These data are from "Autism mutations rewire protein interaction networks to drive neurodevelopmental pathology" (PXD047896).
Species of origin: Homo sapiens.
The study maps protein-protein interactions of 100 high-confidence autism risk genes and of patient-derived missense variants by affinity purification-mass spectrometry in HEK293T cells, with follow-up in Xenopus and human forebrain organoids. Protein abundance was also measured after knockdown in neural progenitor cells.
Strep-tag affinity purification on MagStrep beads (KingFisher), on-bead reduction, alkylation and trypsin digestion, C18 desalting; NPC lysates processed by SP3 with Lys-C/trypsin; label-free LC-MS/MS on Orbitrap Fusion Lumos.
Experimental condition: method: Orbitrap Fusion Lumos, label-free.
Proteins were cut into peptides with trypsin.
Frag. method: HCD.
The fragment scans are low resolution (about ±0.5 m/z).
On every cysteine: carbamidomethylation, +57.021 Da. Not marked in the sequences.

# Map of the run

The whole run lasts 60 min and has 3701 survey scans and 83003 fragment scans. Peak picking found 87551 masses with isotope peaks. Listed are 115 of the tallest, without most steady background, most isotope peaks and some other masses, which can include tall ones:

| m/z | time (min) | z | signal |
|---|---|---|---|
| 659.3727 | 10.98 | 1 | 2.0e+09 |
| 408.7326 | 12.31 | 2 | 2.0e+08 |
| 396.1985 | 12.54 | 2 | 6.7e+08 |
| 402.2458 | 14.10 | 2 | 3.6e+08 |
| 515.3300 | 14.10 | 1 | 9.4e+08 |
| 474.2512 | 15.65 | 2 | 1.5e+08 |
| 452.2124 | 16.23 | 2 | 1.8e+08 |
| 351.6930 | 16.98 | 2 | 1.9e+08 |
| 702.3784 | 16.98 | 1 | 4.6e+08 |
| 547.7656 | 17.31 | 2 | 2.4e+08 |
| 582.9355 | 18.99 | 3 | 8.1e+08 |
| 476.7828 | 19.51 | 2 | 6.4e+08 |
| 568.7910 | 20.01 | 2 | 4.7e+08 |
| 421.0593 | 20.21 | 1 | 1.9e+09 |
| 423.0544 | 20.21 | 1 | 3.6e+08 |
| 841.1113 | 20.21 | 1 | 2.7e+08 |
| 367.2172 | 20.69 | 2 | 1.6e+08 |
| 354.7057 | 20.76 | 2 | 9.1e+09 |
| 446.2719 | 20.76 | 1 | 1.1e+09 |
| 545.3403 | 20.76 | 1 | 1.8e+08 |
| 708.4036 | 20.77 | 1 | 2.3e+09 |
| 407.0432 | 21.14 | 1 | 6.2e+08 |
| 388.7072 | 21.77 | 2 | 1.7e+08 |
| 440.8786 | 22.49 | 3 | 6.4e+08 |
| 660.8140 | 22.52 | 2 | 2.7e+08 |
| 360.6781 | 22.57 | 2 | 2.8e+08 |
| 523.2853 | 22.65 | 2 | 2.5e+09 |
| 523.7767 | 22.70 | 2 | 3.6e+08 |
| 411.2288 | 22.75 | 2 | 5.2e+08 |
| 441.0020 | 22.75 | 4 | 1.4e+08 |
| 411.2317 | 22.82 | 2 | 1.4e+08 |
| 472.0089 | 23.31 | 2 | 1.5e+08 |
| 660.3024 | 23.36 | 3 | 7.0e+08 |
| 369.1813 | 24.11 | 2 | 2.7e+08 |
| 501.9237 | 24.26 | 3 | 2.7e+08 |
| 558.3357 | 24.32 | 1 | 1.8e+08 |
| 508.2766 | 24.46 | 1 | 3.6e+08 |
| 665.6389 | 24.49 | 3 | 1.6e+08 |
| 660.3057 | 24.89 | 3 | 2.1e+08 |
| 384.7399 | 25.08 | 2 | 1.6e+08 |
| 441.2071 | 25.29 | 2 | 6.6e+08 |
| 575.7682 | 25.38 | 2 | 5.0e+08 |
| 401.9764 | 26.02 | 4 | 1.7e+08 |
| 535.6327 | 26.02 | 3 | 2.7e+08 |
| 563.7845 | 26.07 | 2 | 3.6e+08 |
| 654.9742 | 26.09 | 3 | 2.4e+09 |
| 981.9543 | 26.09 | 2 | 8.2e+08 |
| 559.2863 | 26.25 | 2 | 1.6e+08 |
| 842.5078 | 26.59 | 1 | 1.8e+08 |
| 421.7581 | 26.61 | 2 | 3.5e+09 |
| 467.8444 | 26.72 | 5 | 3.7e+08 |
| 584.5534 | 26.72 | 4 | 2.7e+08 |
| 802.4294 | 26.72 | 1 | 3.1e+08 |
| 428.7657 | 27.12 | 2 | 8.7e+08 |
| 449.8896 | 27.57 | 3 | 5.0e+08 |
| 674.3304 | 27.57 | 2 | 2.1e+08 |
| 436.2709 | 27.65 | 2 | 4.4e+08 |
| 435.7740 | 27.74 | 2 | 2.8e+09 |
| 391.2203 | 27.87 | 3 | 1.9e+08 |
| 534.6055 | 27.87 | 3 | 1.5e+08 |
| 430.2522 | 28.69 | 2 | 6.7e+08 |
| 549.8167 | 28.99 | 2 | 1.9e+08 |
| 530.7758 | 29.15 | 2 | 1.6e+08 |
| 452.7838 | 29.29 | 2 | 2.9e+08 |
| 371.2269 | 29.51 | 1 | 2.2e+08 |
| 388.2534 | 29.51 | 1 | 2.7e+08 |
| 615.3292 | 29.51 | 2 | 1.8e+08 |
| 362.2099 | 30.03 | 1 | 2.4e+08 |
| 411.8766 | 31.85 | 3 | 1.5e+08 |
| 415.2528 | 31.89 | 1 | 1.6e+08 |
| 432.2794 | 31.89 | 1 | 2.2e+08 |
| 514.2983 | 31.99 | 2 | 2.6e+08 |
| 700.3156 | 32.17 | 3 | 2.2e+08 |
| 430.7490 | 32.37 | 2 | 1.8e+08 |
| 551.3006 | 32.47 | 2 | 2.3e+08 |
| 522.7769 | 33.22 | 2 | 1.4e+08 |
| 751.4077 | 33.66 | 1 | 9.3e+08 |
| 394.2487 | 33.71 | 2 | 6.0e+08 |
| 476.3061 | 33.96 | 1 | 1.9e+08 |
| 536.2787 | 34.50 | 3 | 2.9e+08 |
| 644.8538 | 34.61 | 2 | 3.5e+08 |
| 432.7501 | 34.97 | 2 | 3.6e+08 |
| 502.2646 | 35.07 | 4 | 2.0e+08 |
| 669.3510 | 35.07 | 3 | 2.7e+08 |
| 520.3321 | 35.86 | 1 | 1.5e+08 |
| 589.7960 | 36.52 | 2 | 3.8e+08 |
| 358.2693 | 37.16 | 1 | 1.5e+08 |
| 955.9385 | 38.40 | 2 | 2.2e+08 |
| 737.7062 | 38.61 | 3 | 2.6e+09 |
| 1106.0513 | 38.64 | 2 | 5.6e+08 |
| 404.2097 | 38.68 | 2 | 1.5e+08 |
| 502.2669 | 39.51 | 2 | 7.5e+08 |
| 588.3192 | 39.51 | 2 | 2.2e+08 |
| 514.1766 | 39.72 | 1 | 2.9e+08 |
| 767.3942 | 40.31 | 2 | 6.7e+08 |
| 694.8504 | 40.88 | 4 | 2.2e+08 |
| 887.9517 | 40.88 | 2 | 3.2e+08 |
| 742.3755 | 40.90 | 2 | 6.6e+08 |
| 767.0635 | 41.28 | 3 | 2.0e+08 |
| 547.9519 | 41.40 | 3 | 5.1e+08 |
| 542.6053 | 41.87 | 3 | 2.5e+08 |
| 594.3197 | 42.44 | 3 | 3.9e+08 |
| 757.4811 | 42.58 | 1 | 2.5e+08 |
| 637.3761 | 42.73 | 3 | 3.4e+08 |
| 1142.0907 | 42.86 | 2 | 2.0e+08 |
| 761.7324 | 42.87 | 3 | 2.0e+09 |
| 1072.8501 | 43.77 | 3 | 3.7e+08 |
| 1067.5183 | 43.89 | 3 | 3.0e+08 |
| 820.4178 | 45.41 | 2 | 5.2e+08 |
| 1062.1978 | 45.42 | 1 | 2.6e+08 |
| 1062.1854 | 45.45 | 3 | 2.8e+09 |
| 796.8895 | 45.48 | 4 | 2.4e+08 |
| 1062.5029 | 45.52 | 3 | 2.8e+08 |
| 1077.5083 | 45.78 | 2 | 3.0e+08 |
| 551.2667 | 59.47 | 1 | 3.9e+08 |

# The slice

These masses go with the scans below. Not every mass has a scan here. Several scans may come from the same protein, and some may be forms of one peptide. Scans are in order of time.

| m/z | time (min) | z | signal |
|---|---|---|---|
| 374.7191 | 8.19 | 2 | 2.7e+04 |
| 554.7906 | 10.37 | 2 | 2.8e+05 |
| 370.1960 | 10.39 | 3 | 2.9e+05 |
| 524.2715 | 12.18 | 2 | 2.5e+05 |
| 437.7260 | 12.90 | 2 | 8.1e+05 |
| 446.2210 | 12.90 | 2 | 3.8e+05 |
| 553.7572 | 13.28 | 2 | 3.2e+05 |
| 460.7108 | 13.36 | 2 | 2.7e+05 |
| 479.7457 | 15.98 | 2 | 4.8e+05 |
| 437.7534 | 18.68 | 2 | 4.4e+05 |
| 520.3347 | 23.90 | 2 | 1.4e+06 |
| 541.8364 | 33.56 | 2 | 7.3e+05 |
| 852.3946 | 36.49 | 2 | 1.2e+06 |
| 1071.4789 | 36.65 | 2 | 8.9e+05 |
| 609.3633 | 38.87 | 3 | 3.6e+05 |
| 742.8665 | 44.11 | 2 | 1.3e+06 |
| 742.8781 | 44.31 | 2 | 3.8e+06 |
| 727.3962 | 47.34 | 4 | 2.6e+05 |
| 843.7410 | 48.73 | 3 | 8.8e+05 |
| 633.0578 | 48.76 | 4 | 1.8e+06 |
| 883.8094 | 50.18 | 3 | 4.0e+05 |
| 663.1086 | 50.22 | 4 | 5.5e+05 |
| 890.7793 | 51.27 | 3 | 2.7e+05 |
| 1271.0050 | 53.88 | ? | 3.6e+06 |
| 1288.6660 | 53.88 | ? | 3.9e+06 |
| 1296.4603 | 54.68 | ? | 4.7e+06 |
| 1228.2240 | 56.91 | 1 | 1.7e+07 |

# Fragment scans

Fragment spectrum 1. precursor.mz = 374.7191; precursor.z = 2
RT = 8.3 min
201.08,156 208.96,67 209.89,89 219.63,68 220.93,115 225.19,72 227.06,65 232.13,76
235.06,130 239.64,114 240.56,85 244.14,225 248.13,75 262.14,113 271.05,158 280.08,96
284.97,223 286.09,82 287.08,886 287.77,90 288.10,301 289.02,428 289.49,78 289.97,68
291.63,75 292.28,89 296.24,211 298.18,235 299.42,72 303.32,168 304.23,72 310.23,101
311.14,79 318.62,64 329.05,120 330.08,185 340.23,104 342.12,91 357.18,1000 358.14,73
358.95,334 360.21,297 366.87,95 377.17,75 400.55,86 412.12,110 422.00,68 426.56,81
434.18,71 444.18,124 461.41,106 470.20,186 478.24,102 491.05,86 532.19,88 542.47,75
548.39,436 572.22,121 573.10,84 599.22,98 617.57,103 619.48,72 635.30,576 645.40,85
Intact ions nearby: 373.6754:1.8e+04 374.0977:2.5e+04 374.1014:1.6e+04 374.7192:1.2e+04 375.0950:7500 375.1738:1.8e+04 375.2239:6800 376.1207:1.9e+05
Rank 1: LSSTGKR (0.85); alternatively other (0.15)
From: BTB/POZ domain-containing protein KCTD3 (KCTD3, Q9Y597) (or a close relative)
Peak assignments:
b2: 201.08
y2: 303.32
y3: 360.21
y5: 548.39
y6: 635.30

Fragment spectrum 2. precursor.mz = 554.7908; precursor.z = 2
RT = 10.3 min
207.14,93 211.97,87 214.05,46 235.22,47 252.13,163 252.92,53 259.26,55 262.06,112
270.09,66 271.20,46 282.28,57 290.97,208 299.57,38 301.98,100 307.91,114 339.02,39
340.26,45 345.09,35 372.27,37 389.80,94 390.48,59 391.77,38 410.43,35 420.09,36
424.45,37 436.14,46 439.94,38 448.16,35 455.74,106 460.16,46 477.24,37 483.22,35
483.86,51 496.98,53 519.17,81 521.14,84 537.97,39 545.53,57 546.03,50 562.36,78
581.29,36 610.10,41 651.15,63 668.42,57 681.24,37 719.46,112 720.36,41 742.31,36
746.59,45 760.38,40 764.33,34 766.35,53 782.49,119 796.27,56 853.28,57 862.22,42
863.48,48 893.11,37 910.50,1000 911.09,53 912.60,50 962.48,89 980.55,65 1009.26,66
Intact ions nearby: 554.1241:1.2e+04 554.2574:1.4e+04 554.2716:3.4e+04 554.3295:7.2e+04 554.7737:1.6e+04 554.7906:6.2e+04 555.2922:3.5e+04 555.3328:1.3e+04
Rank 1: VVGGPHGDKDK (0.99)
From: BTB/POZ domain-containing protein KCTD3 (KCTD3, Q9Y597)
Peak assignments:
y2: 262.06
y3-H2O: 372.27
y7-H2O 2+: 389.80
b5: 410.43
y9 2+: 455.74
y5: 562.36
b8: 719.46
b8 M+1: 720.36
y7: 796.27
y8: 853.28
y9: 910.50
b10: 962.48

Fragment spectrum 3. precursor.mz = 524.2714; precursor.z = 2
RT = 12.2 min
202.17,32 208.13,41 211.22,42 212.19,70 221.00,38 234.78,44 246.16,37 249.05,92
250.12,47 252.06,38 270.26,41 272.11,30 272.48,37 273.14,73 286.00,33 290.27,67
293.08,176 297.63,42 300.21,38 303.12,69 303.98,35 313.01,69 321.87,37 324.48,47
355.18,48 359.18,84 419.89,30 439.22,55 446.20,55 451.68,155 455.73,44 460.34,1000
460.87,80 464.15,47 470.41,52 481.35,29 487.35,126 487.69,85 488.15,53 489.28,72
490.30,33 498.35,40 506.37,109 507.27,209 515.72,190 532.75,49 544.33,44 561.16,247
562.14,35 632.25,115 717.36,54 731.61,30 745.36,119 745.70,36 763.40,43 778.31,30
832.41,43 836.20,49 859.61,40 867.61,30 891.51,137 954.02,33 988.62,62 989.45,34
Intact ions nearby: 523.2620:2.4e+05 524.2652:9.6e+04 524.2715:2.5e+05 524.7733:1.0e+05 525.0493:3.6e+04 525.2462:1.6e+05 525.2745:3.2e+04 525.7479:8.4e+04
Rank 1: RCEDALRK (0.99)
From: Dedicator of cytokinesis protein 7 (DOCK7, Q96N67)
Peak assignments:
b2-NH3: 300.21
b3: 446.20
y4-NH3: 470.41
y4: 487.35
b4: 561.16
b4 M+1: 562.14
b5: 632.25
a6: 717.36
b6: 745.36
y7: 891.51

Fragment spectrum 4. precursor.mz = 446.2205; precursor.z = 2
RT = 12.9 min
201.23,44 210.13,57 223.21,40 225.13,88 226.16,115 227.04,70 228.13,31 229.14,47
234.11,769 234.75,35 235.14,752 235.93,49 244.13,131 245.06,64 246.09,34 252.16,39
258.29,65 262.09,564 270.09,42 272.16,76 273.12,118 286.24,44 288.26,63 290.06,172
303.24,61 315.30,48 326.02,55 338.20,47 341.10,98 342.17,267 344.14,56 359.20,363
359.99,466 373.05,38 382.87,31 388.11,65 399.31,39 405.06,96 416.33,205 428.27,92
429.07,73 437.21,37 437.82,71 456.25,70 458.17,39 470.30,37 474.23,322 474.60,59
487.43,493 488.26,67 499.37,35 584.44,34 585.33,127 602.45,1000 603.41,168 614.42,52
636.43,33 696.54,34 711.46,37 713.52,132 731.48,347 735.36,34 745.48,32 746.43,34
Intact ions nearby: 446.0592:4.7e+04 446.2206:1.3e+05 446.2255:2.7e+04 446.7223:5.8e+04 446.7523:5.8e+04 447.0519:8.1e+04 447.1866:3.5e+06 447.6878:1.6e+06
Relative to scan 3, the neutral mass is about 156.10 Da lighter. The peaks in common include that scan's y4. Moved by the same mass: scan 3's b3 to 290.06 (b2 here), b4 to 405.06 (b3 here).
Rank 1: CEDALRK (0.99)
From: Dedicator of cytokinesis protein 7 (DOCK7, Q96N67) (or a close relative)
Peak assignments:
y4 2+: 244.13
a2: 262.09
b2-H2O: 272.16
b2-NH3: 273.12
y2-NH3: 286.24
b2: 290.06
y2: 303.24
y3-NH3: 399.31
b3: 405.06
y3: 416.33
b4-H2O: 458.17
y4: 487.43
y4 M+1: 488.26
y5-H2O: 584.44
y5-NH3: 585.33
y5: 602.45
y5 M+1: 603.41
y6-H2O: 713.52
y6: 731.48
b6: 745.48

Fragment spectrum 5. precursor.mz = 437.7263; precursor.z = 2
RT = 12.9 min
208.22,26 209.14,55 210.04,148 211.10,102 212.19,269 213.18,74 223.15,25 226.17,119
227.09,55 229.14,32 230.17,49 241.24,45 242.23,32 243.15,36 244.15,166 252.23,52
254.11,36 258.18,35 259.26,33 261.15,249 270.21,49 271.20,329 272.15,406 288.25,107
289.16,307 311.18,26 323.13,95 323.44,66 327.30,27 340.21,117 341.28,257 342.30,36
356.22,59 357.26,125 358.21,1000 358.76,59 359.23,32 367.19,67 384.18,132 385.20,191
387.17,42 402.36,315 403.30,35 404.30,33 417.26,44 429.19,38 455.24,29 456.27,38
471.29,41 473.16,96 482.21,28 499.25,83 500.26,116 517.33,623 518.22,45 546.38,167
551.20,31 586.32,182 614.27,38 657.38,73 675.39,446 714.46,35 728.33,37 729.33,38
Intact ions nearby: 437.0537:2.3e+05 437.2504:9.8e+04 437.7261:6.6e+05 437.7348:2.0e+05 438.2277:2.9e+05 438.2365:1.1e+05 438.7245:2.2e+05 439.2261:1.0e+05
Rank 1: CKLDPNK (0.99)
From: Dedicator of cytokinesis protein 7 (DOCK7, Q96N67)
Peak assignments:
y2-H2O: 243.15
y2-NH3: 244.15
y2 or a2: 261.15
b2-H2O: 271.20
b2-NH3: 272.15
b2: 289.16
y3-H2O: 340.21
y3-NH3: 341.28
y3: 358.21
b3-H2O: 384.18
b3-NH3: 385.20
b3: 402.36
b3 M+1: 403.30
y4-H2O: 455.24
y4: 473.16
b4-H2O: 499.25
b4-NH3: 500.26
b4: 517.33
b4 M+1: 518.22
y5: 586.32
b5: 614.27
y6: 714.46
b6: 728.33

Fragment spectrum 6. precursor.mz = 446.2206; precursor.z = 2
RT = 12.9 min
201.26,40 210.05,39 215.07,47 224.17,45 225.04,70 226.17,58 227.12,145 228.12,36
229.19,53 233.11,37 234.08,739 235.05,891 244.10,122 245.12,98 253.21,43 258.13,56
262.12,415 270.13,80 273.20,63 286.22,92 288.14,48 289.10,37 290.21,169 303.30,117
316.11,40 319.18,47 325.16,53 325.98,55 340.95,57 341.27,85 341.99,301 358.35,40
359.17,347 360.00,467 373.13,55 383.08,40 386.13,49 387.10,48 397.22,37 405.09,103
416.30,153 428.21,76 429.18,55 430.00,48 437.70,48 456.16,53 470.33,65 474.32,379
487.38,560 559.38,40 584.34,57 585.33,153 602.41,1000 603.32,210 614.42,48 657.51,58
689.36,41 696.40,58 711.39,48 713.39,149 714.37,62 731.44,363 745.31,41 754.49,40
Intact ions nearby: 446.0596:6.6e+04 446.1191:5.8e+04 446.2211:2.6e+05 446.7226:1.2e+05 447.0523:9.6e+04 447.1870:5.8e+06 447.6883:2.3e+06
Same precursor as scan 4 and at about the same time. Recurring here: that scan's b3, b6, y2, y3, y4, y4 2+, y5 and y6.
Rank 1: CEDALRK (0.99)
From: Dedicator of cytokinesis protein 7 (DOCK7, Q96N67) (or a close relative)
Peak assignments:
y4 2+: 244.10
a2: 262.12
y2-NH3: 286.22
b2: 290.21
y2: 303.30
b3: 405.09
y3: 416.30
y4-NH3: 470.33
y4: 487.38
y5-NH3: 585.33
y5: 602.41
y5 M+1: 603.32
y6-H2O: 713.39
y6: 731.44
b6: 745.31

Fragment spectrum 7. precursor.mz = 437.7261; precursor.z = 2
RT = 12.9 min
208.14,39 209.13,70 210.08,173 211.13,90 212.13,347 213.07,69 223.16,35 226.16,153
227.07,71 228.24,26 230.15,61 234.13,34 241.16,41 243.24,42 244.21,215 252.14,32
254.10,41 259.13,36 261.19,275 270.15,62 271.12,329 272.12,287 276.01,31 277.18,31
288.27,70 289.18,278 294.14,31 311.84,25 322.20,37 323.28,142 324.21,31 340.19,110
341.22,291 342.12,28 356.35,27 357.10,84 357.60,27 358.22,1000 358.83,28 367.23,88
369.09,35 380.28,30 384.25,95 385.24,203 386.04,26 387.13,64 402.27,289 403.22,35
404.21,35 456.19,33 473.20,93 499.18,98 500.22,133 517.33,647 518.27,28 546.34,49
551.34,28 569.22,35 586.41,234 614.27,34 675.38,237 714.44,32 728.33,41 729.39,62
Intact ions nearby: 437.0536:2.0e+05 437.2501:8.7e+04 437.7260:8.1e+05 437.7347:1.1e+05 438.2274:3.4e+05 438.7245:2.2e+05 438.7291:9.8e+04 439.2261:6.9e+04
The same precursor as scan 5 and at about the same time. Recurring here: that scan's b3, b4, b5, b6, y3, y4, y5 and y6.
Rank 1: CKLDPNK (0.99)
From: Dedicator of cytokinesis protein 7 (DOCK7, Q96N67)
Peak assignments:
y2-NH3: 244.21
y2 or a2: 261.19
b2-H2O: 271.12
b2: 289.18
y3-H2O: 340.19
y3-NH3: 341.22
y3: 358.22
b3-H2O: 384.25
b3-NH3: 385.24
b3: 402.27
b3 M+1: 403.22
y4: 473.20
b4-H2O: 499.18
b4-NH3: 500.22
b4: 517.33
b4 M+1: 518.27
y5: 586.41
b5: 614.27
y6: 714.44
b6: 728.33

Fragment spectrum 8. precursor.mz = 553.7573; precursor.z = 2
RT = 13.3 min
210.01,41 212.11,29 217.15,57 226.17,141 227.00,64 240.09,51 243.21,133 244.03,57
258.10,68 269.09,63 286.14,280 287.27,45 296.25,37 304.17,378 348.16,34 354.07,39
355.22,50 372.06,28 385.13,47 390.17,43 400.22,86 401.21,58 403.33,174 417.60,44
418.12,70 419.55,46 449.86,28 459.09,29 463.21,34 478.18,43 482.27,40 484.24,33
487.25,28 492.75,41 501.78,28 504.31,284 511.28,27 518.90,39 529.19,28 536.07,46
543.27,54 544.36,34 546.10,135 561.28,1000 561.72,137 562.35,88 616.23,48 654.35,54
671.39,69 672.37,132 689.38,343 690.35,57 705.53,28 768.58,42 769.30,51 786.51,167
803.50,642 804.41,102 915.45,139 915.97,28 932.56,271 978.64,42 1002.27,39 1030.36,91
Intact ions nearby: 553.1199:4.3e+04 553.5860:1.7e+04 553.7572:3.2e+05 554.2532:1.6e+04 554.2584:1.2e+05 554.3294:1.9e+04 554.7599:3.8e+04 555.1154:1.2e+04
Rank 1: SSENQGTVER (0.99)
From: Protein PRRC2B (PRRC2B, Q5JSZ5)
Peak assignments:
b3-H2O or y2-H2O: 286.14
y2 or b3: 304.17
a4: 390.17
b4-H2O: 400.22
y3: 403.33
b4: 418.12
y4-NH3: 487.25
y4: 504.31
b5-NH3: 529.19
y5-H2O: 543.27
b5: 546.10
y5: 561.28
y6-H2O: 671.39
y6-NH3: 672.37
y6: 689.38
y6 M+1: 690.35
y7-NH3 or b8-NH3: 786.51
y7: 803.50
y7 M+1: 804.41
b9-NH3 or y8-NH3: 915.45
y8 or b9: 932.56

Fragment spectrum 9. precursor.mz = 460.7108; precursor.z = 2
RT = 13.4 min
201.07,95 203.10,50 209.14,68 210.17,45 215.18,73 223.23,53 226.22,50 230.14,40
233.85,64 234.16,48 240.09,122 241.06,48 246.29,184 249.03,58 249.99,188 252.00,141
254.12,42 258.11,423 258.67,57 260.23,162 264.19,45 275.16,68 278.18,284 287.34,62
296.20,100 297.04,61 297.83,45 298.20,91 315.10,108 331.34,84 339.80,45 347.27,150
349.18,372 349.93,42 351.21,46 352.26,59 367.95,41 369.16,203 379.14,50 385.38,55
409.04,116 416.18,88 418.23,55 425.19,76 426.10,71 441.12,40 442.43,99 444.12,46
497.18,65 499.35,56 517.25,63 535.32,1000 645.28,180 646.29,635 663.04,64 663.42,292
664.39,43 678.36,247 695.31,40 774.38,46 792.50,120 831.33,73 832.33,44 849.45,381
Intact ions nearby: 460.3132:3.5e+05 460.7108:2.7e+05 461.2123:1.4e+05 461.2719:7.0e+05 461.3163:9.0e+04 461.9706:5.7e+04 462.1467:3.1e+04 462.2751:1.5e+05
Rank 1: AGEQGEAMK (0.99)
From: Protein PRRC2B (PRRC2B, Q5JSZ5)
Peak assignments:
a3: 230.14
b3-H2O: 240.09
b3: 258.11
y2-H2O: 260.23
y2: 278.18
y3: 349.18
b4-NH3: 369.16
b5-H2O: 425.19
y5-H2O: 517.25
y5: 535.32
y6-H2O: 645.28
y6: 663.42
y6 M+1: 664.39
y7: 792.50
y8-H2O: 831.33
y8: 849.45

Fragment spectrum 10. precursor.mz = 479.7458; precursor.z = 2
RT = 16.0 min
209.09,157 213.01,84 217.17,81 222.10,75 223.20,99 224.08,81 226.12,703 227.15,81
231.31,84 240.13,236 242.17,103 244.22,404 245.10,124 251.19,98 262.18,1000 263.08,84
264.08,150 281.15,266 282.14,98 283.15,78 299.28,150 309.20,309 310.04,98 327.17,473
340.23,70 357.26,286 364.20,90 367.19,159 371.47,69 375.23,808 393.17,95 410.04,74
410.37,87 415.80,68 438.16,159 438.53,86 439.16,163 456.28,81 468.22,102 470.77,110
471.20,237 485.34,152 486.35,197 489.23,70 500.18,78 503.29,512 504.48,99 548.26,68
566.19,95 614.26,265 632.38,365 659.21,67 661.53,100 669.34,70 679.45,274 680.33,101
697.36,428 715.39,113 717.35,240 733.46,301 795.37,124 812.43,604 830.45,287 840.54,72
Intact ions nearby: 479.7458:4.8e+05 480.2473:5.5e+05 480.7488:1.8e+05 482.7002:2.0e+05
Rank 1: (pyro)-QNTEKLDK (0.99)
From: Dedicator of cytokinesis protein 7 (DOCK7, Q96N67)
Peak assignments:
b2-NH3: 209.09
b2: 226.12
y2: 262.18
b3-H2O: 309.20
b3: 327.17
y3-H2O: 357.26
y6 2+: 367.19
y3: 375.23
b4-H2O: 438.16
b4-NH3: 439.16
b4: 456.28
prec-H2O 2+: 470.77
y4-H2O: 485.34
y4-NH3: 486.35
y4: 503.29
y4 M+1: 504.48
y5: 632.38
a6: 669.34
b6-H2O: 679.45
b6: 697.36
y6-H2O: 715.39
y6: 733.46
b7-NH3: 795.37
b7: 812.43
y7-NH3: 830.45

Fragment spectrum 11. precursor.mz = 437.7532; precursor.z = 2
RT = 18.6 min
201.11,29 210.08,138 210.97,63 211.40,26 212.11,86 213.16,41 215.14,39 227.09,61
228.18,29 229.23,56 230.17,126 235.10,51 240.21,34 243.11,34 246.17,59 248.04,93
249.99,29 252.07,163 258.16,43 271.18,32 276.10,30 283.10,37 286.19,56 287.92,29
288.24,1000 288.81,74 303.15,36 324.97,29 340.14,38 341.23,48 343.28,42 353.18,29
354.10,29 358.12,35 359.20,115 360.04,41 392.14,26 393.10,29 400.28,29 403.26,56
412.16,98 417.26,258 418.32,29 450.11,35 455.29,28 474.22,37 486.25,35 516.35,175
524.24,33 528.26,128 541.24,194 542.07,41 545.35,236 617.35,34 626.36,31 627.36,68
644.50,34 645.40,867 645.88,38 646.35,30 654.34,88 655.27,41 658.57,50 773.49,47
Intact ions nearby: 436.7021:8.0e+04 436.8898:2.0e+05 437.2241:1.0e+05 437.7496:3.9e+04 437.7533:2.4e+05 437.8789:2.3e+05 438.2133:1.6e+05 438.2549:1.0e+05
Rank 1: TKELDLR (0.85); alternatively other (0.15)
From: BTB/POZ domain-containing protein KCTD3 (KCTD3, Q9Y597)
Peak assignments:
b2-H2O: 212.11
b2: 230.17
y2-NH3: 271.18
y2: 288.24
b3-H2O: 341.23
b3: 359.20
b3 M+1: 360.04
y3: 403.26
b4-NH3: 455.29
y4: 516.35
y5-H2O: 627.36
y5: 645.40
y6: 773.49

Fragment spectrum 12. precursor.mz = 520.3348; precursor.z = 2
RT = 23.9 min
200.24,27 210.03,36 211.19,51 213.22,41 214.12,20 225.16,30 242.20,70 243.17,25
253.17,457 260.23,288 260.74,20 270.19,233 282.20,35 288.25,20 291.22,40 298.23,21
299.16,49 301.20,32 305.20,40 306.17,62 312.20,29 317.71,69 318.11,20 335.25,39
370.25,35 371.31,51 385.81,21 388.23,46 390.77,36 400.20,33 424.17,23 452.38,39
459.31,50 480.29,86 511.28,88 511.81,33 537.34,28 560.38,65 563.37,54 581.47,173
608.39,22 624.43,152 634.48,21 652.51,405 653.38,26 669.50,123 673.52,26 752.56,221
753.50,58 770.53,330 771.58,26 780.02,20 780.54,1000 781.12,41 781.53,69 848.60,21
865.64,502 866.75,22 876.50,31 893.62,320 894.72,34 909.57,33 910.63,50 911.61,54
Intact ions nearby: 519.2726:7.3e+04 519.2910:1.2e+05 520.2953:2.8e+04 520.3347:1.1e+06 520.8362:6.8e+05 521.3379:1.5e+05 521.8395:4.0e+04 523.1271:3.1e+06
Rank 1: LRPITAQLK (0.99)
From: Dedicator of cytokinesis protein 7 (DOCK7, Q96N67)
Peak assignments:
b2-NH3: 253.17
y2: 260.23
b2: 270.19
y3-H2O: 370.25
y3-NH3: 371.31
y7 2+: 385.81
y3: 388.23
a4: 452.38
y4: 459.31
b4: 480.29
prec-H2O 2+: 511.28
y5: 560.38
b5-H2O: 563.37
b5: 581.47
a6: 624.43
b6-H2O: 634.48
b6: 652.51
b6 M+1: 653.38
y6: 673.52
y7-H2O or a7: 752.56
y7: 770.53
y7 M+1: 771.58
b7: 780.54
a8: 865.64
b8-NH3: 876.50
b8: 893.62
b8 M+1: 894.72
y8-NH3: 909.57

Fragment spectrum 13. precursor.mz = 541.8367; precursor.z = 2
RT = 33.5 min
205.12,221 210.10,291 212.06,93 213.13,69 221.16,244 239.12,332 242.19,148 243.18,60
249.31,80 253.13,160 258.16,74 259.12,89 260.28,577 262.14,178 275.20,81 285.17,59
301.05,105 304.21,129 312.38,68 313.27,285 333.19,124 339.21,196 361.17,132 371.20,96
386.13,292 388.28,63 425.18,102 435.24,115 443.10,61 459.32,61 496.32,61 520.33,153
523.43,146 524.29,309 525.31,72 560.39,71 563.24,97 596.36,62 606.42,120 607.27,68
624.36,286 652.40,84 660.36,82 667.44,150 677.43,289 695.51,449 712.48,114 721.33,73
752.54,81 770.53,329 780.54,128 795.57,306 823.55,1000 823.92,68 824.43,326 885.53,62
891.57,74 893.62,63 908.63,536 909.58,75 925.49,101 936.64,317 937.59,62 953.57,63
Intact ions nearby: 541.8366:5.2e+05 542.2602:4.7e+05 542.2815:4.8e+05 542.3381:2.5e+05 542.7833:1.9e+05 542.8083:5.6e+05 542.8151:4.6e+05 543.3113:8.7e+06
Against scan 12, this peptide measures about 43.00 Da heavier. The peaks in common include that scan's y2, y3, y4, y5 and y7. Shifted by that mass: that scan's b2 to 313.27, b4 to 523.43, b5 to 624.36, b6 to 695.51, b7 to 823.55.
Rank 1: (carb)-LRPITAQLK (0.85); alternatively other (0.15)
From: Dedicator of cytokinesis protein 7 (DOCK7, Q96N67)
Peak assignments:
y2-H2O: 242.19
y2: 260.28
a2: 285.17
b2: 313.27
y3: 388.28
y4: 459.32
b4: 523.43
y5: 560.39
a5: 596.36
b5-H2O: 606.42
b5: 624.36
a6: 667.44
b6-H2O: 677.43
b6: 695.51
y7-H2O: 752.54
y7: 770.53
b7: 823.55
b8: 936.64
b8 M+1: 937.59

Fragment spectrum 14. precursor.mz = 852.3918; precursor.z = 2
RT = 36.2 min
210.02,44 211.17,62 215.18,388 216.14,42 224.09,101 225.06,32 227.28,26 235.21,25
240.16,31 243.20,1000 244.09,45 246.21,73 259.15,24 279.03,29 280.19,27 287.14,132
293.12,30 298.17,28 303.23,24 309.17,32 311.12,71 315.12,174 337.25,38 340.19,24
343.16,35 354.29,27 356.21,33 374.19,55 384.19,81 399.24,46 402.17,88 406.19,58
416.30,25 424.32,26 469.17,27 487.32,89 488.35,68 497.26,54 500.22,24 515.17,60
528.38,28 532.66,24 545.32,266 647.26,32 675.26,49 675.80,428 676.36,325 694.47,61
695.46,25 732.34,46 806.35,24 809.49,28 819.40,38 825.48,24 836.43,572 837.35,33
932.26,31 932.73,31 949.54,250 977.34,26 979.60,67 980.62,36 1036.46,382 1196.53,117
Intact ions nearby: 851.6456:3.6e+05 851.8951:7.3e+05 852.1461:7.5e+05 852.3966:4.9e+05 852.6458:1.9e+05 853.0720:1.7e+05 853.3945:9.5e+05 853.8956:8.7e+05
Rank 1: no confident match

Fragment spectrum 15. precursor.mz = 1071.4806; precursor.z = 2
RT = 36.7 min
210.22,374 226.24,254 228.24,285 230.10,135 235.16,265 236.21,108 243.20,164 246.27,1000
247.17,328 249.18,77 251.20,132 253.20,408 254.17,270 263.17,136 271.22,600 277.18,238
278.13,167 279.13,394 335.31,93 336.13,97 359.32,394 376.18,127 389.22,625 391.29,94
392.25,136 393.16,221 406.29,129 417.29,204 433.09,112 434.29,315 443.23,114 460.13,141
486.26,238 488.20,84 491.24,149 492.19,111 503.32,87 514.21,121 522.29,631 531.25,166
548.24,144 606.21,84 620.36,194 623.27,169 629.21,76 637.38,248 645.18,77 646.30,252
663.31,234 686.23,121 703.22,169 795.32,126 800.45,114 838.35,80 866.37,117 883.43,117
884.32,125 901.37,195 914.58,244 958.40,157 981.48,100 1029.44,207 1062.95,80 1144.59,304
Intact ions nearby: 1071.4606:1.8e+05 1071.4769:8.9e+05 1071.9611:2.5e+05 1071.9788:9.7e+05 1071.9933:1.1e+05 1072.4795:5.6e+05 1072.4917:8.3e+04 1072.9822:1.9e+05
Rank 1: no confident match

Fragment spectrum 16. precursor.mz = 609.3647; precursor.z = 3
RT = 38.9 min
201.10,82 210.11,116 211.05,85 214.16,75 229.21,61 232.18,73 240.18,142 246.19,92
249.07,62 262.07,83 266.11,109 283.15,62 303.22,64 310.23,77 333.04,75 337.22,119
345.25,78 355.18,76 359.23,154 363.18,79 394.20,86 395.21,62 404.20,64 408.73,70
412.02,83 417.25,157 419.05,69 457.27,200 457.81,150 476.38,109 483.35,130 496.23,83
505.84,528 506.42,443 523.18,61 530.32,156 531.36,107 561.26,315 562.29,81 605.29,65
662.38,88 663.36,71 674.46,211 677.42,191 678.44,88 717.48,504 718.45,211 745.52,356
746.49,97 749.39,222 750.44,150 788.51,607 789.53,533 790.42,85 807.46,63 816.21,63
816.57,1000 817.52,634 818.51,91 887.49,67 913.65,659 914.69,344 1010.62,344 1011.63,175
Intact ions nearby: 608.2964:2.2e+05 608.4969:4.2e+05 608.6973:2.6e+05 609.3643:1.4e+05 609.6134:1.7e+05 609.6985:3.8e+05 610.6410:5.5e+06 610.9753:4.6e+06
Rank 1: (carb)-GLLRPHVPPAAITTLAR (0.85); alternatively other (0.15)
From: Dedicator of cytokinesis protein 7 (DOCK7, Q96N67)
Peak assignments:
b2: 214.16
y2-NH3: 229.21
y2: 246.19
y3 or b6 2+: 359.23
y9 2+ or b8 2+: 457.27
b4: 483.35
y10 2+ or b9 2+: 505.84
y5: 561.26
y5 M+1: 562.29
y6: 674.46
b6: 717.48
b6 M+1: 718.45
y7: 745.52
y7 M+1: 746.49
a7: 788.51
y8 or b7: 816.57
y9 or b8: 913.65
y10 or b9: 1010.62

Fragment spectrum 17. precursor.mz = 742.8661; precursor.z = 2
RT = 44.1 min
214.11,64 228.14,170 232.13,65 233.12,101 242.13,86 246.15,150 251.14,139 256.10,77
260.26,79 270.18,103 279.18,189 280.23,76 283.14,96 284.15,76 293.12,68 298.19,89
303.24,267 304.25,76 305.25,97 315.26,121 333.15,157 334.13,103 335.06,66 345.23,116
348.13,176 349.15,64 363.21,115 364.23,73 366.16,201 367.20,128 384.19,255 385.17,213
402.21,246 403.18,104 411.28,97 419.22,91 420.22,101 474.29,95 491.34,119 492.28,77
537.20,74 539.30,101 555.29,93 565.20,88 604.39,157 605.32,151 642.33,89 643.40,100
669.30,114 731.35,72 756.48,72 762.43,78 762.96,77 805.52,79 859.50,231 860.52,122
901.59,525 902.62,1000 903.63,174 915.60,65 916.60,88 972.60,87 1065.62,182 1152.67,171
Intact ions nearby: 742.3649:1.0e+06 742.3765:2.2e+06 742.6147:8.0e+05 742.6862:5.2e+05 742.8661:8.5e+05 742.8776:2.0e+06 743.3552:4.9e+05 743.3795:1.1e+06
Rank 1: GSTSSIIQQYSGTR (0.70); alternatively other (0.30)
From: Spermatogenesis-associated protein 31H1 (SPATA31H1, Q68DN1), if the peptide is right
Peak assignments:
b3-H2O: 228.14
b3: 246.15
a4: 305.25
y3-H2O or b4-H2O: 315.26
b4 or y3: 333.15
b5-H2O: 402.21
b5 or y4: 420.22
b8-H2O: 756.48
b9: 902.62
b9 M+1: 903.63
y9 or b10: 1065.62
y10: 1152.67

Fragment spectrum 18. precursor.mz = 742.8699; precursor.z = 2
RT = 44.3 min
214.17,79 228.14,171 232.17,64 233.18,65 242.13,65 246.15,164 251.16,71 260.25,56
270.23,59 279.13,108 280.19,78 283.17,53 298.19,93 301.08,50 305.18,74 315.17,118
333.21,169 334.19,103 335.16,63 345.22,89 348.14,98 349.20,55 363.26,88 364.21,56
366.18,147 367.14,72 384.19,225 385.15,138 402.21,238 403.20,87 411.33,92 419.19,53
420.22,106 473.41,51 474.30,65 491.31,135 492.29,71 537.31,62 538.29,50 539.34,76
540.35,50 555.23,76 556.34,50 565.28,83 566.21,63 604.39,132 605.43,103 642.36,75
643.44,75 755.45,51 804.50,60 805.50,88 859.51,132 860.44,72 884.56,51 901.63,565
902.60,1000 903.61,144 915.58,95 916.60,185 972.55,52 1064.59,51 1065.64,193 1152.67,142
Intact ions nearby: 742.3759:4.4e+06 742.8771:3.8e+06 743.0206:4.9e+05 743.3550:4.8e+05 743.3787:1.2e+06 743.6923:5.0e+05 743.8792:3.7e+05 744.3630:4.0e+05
Rank 1: GSTSSIIQQYSGTR (0.90)
From: Spermatogenesis-associated protein 31H1 (SPATA31H1, Q68DN1)
Peak assignments:
b3-H2O: 228.14
b3: 246.15
a4: 305.18
b4-H2O: 315.17
b4 or y3: 333.21
b5-H2O: 402.21
b5-H2O M+1: 403.20
y7-H2O 2+: 411.33
b5 or y4: 420.22
y5-H2O: 565.28
b9-H2O: 884.56
b9: 902.60
b9 M+1: 903.61
y9: 1065.64
y10: 1152.67

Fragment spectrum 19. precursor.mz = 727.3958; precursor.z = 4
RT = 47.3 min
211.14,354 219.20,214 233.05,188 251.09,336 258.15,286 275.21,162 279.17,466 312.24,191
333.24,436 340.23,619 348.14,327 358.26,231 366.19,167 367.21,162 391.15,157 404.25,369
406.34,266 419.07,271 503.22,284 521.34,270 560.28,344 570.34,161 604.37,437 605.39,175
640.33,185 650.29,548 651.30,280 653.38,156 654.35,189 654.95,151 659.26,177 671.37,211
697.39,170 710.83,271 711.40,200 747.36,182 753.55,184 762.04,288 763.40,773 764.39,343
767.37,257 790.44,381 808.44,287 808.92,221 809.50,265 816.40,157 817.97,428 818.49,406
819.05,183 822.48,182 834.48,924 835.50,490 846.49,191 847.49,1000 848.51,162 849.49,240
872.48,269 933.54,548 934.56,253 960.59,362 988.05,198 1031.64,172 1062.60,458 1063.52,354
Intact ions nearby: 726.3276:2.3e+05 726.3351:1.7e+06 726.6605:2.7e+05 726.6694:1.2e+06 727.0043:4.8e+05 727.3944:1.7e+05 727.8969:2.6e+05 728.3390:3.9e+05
Rank 1: TRVNVTHKEEIILTPIEVAIEDMQK (0.99)
From: Dedicator of cytokinesis protein 7 (DOCK7, Q96N67)
Peak assignments:
b2: 258.15
y2: 275.21
b3-NH3: 340.23
y3: 406.34
y4-H2O: 503.22
y4: 521.34
b5: 570.34
y5: 650.29
y5 M+1: 651.30
b6-H2O: 653.38
b6-NH3 or b11 2+: 654.35
b6: 671.37
b12 2+: 710.83
y6: 763.40
y6 M+1: 764.39
b13 2+: 767.37
b7-H2O: 790.44
b7: 808.44
y7-H2O: 816.40
b14 2+: 817.97
y7: 834.48
y7 M+1: 835.50
y8: 933.54
y8 M+1: 934.56
b17 2+: 988.05
y9: 1062.60
y9 M+1: 1063.52

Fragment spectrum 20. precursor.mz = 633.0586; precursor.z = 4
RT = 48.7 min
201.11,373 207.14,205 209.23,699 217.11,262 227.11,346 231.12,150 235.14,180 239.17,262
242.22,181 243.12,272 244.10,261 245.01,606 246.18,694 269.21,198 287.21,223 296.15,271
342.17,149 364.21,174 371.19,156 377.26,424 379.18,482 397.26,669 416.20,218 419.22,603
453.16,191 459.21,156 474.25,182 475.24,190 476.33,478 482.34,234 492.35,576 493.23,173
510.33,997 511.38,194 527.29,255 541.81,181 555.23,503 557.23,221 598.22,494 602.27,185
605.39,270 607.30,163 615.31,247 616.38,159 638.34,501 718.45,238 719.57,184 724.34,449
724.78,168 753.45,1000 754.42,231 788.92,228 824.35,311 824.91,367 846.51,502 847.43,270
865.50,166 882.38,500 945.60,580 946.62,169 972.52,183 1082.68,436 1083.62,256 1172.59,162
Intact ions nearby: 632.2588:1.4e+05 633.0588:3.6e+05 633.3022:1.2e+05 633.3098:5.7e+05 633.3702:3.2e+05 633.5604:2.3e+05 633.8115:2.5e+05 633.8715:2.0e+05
Rank 1: AHSTLQDEAESFMHVQLEVMVK (0.99)
From: Procollagen galactosyltransferase 1 (COLGALT1, Q8NBJ5)
Peak assignments:
b2: 209.23
y2: 246.18
b3: 296.15
y3: 377.26
b4-H2O: 379.18
b4: 397.26
y4: 476.33
a5: 482.34
b5-H2O: 492.35
b5-H2O M+1: 493.23
b5: 510.33
b5 M+1: 511.38
b10 2+ or y9 2+: 541.81
y5: 605.39
b6: 638.34
y6: 718.45
b13 2+ or y12 2+: 724.34
b7: 753.45
b7 M+1: 754.42
y13 2+: 788.92
y14 2+: 824.91
y7: 846.51
y7 M+1: 847.43
b8-NH3: 865.50
b8: 882.38
y8: 945.60
y9: 1082.68
y9 M+1: 1083.62

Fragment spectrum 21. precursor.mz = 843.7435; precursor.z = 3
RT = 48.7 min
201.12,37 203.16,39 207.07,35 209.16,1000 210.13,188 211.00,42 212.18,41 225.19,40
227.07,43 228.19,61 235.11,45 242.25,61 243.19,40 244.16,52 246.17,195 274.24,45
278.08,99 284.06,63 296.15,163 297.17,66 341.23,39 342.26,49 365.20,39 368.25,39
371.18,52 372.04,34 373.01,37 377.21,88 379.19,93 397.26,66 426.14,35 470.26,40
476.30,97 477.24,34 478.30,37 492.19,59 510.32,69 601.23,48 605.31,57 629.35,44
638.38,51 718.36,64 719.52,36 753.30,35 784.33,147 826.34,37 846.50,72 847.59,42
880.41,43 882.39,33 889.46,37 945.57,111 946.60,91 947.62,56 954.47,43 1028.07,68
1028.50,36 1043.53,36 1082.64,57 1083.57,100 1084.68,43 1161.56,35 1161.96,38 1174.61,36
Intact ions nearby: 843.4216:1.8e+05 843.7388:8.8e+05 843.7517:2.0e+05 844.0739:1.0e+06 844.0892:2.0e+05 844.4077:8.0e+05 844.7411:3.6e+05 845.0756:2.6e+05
Same neutral mass as scan 20, in a different charge state and at about the same time. Shared peaks include that scan's b7, b8, y2, y3, y4, y5, y7 and y8.
Rank 1: AHSTLQDEAESFMHVQLEVMVK (0.99)
From: Procollagen galactosyltransferase 1 (COLGALT1, Q8NBJ5)
Peak assignments:
b2: 209.16
y2-H2O: 228.19
y2: 246.17
b3-H2O: 278.08
b3: 296.15
y3: 377.21
b4-H2O: 379.19
b4: 397.26
y4: 476.30
b5: 510.32
y5: 605.31
b6: 638.38
b7: 753.30
b14-NH3 2+ or b14-H2O 2+: 784.33
y7: 846.50
y7 M+1: 847.59
b8: 882.39
y8: 945.57

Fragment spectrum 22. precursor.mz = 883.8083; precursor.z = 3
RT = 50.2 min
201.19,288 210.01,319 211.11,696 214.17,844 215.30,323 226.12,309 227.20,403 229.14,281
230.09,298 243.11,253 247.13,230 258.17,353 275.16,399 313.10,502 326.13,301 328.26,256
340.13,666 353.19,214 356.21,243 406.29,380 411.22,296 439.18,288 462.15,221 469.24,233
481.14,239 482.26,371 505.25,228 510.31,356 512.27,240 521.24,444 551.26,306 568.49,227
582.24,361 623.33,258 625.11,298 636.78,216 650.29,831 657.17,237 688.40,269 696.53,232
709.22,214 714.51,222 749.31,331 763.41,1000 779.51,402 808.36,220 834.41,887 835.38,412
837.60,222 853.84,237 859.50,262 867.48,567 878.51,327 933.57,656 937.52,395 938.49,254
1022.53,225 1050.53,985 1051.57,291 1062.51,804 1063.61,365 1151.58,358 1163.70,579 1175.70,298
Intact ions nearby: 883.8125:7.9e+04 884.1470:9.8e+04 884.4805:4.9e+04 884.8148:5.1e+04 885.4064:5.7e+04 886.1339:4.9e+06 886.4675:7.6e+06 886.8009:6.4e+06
Compared with scan 19, the neutral mass is about 257.15 Da lighter. Recurring here: that scan's y2, y3, y4, y5, y6, y7, y8 and y9. Shifted by that mass, divided by the ion's charge: scan 19's b5 to 313.10 (b3 here), b7 to 551.26 (b5 here), b12 2+ to 582.24 (b10 2+ here).
Rank 1: VNVTHKEEIILTPIEVAIEDMQK (0.99)
From: Dedicator of cytokinesis protein 7 (DOCK7, Q96N67)
Peak assignments:
b2: 214.17
y2: 275.16
b3: 313.10
b6 2+: 340.13
y3: 406.29
b8 2+: 469.24
y4: 521.24
b5: 551.26
b10 2+: 582.24
y11 2+: 636.78
y5: 650.29
y6: 763.41
b7: 808.36
y7: 834.41
y7 M+1: 835.38
y8: 933.57
b8: 937.52
b8 M+1: 938.49
a9: 1022.53
b9: 1050.53
b9 M+1: 1051.57
y9: 1062.51
y9 M+1: 1063.61
b10: 1163.70
y10: 1175.70

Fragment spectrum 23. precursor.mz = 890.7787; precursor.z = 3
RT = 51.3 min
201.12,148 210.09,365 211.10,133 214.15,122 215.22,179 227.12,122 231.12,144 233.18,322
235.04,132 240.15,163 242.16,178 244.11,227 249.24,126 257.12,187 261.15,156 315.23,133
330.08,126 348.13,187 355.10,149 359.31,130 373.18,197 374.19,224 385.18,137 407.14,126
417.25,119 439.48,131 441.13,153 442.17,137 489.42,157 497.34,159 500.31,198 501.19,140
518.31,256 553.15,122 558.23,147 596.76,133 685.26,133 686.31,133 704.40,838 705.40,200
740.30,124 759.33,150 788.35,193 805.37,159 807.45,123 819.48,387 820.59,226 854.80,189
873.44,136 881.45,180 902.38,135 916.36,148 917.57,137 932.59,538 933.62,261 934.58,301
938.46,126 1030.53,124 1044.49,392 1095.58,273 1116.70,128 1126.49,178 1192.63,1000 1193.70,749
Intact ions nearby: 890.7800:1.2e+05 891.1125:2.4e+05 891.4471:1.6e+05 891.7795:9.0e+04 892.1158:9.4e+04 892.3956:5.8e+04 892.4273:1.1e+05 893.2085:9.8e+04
Rank 1: IKESSGWQQVFTSPYLDWTIER (0.99)
From: BTB/POZ domain-containing protein KCTD3 (KCTD3, Q9Y597)
Peak assignments:
a2: 214.15
b2: 242.16
y3: 417.25
y4-H2O: 500.31
y4: 518.31
y5: 704.40
y5 M+1: 705.40
b7 or b14 2+: 788.35
y6: 819.48
y6 M+1: 820.59
y7: 932.59
y7 M+1: 933.62
b9: 1044.49
y8: 1095.58
y9: 1192.63
y9 M+1: 1193.70

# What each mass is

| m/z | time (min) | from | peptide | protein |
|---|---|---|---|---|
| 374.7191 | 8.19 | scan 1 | LSSTGKR | KCTD3 (or a close relative) |
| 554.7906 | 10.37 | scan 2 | VVGGPHGDKDK | KCTD3 |
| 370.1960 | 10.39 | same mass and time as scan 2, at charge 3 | VVGGPHGDKDK | KCTD3 |
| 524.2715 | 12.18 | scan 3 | RCEDALRK | DOCK7 |
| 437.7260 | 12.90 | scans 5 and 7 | CKLDPNK | DOCK7 |
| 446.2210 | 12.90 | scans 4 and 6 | CEDALRK | DOCK7 (or a close relative) |
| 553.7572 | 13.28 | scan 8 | SSENQGTVER | PRRC2B |
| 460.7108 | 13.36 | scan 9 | AGEQGEAMK | PRRC2B |
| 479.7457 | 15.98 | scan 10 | (pyro)-QNTEKLDK | DOCK7 |
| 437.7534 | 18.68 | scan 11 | TKELDLR | KCTD3 |
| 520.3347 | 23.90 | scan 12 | LRPITAQLK | DOCK7 |
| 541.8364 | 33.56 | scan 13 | (carb)-LRPITAQLK | DOCK7 |
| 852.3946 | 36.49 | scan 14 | unassigned | - |
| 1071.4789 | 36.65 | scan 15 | unassigned | - |
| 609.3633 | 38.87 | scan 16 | (carb)-GLLRPHVPPAAITTLAR | DOCK7 |
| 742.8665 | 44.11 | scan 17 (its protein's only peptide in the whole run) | GSTSSIIQQYSGTR (uncertain) | SPATA31H1, if the peptide is right (rests on one peptide) |
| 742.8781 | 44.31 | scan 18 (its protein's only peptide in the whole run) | GSTSSIIQQYSGTR | SPATA31H1 (rests on one peptide) |
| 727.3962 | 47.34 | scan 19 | TRVNVTHKEEIILTPIEVAIEDMQK | DOCK7 |
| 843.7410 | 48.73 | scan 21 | AHSTLQDEAESFMHVQLEVMVK | COLGALT1 |
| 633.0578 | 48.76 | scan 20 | AHSTLQDEAESFMHVQLEVMVK | COLGALT1 |
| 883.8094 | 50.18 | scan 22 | VNVTHKEEIILTPIEVAIEDMQK | DOCK7 |
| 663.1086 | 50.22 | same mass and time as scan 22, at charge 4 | VNVTHKEEIILTPIEVAIEDMQK | DOCK7 |
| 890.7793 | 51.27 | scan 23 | IKESSGWQQVFTSPYLDWTIER | KCTD3 |
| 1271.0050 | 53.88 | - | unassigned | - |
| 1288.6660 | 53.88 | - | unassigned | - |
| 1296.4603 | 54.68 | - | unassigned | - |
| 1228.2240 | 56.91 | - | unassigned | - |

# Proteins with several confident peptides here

- Scans 1, 2, 11 and 23: 4 peptides of BTB/POZ domain-containing protein KCTD3 (KCTD3, Q9Y597). These scans cover residues 80-86, 210-231, 238-248 and 515-521 of its 815 residues. 1 of the peptides could also come from a close relative.
- Scans 3, 4, 5, 6, 7, 10, 12, 13, 16, 19 and 22: 8 peptides of Dedicator of cytokinesis protein 7 (DOCK7, Q96N67). These scans cover residues 311-327, 502-510, 1453-1460, 1902-1908, 1978-2002 and 2071-2078 of its 2140 residues. 1 of the peptides could also come from a close relative.
- Scans 8 and 9: 2 peptides of Protein PRRC2B (PRRC2B, Q5JSZ5). These scans cover residues 291-300 and 1522-1530 of its 2229 residues.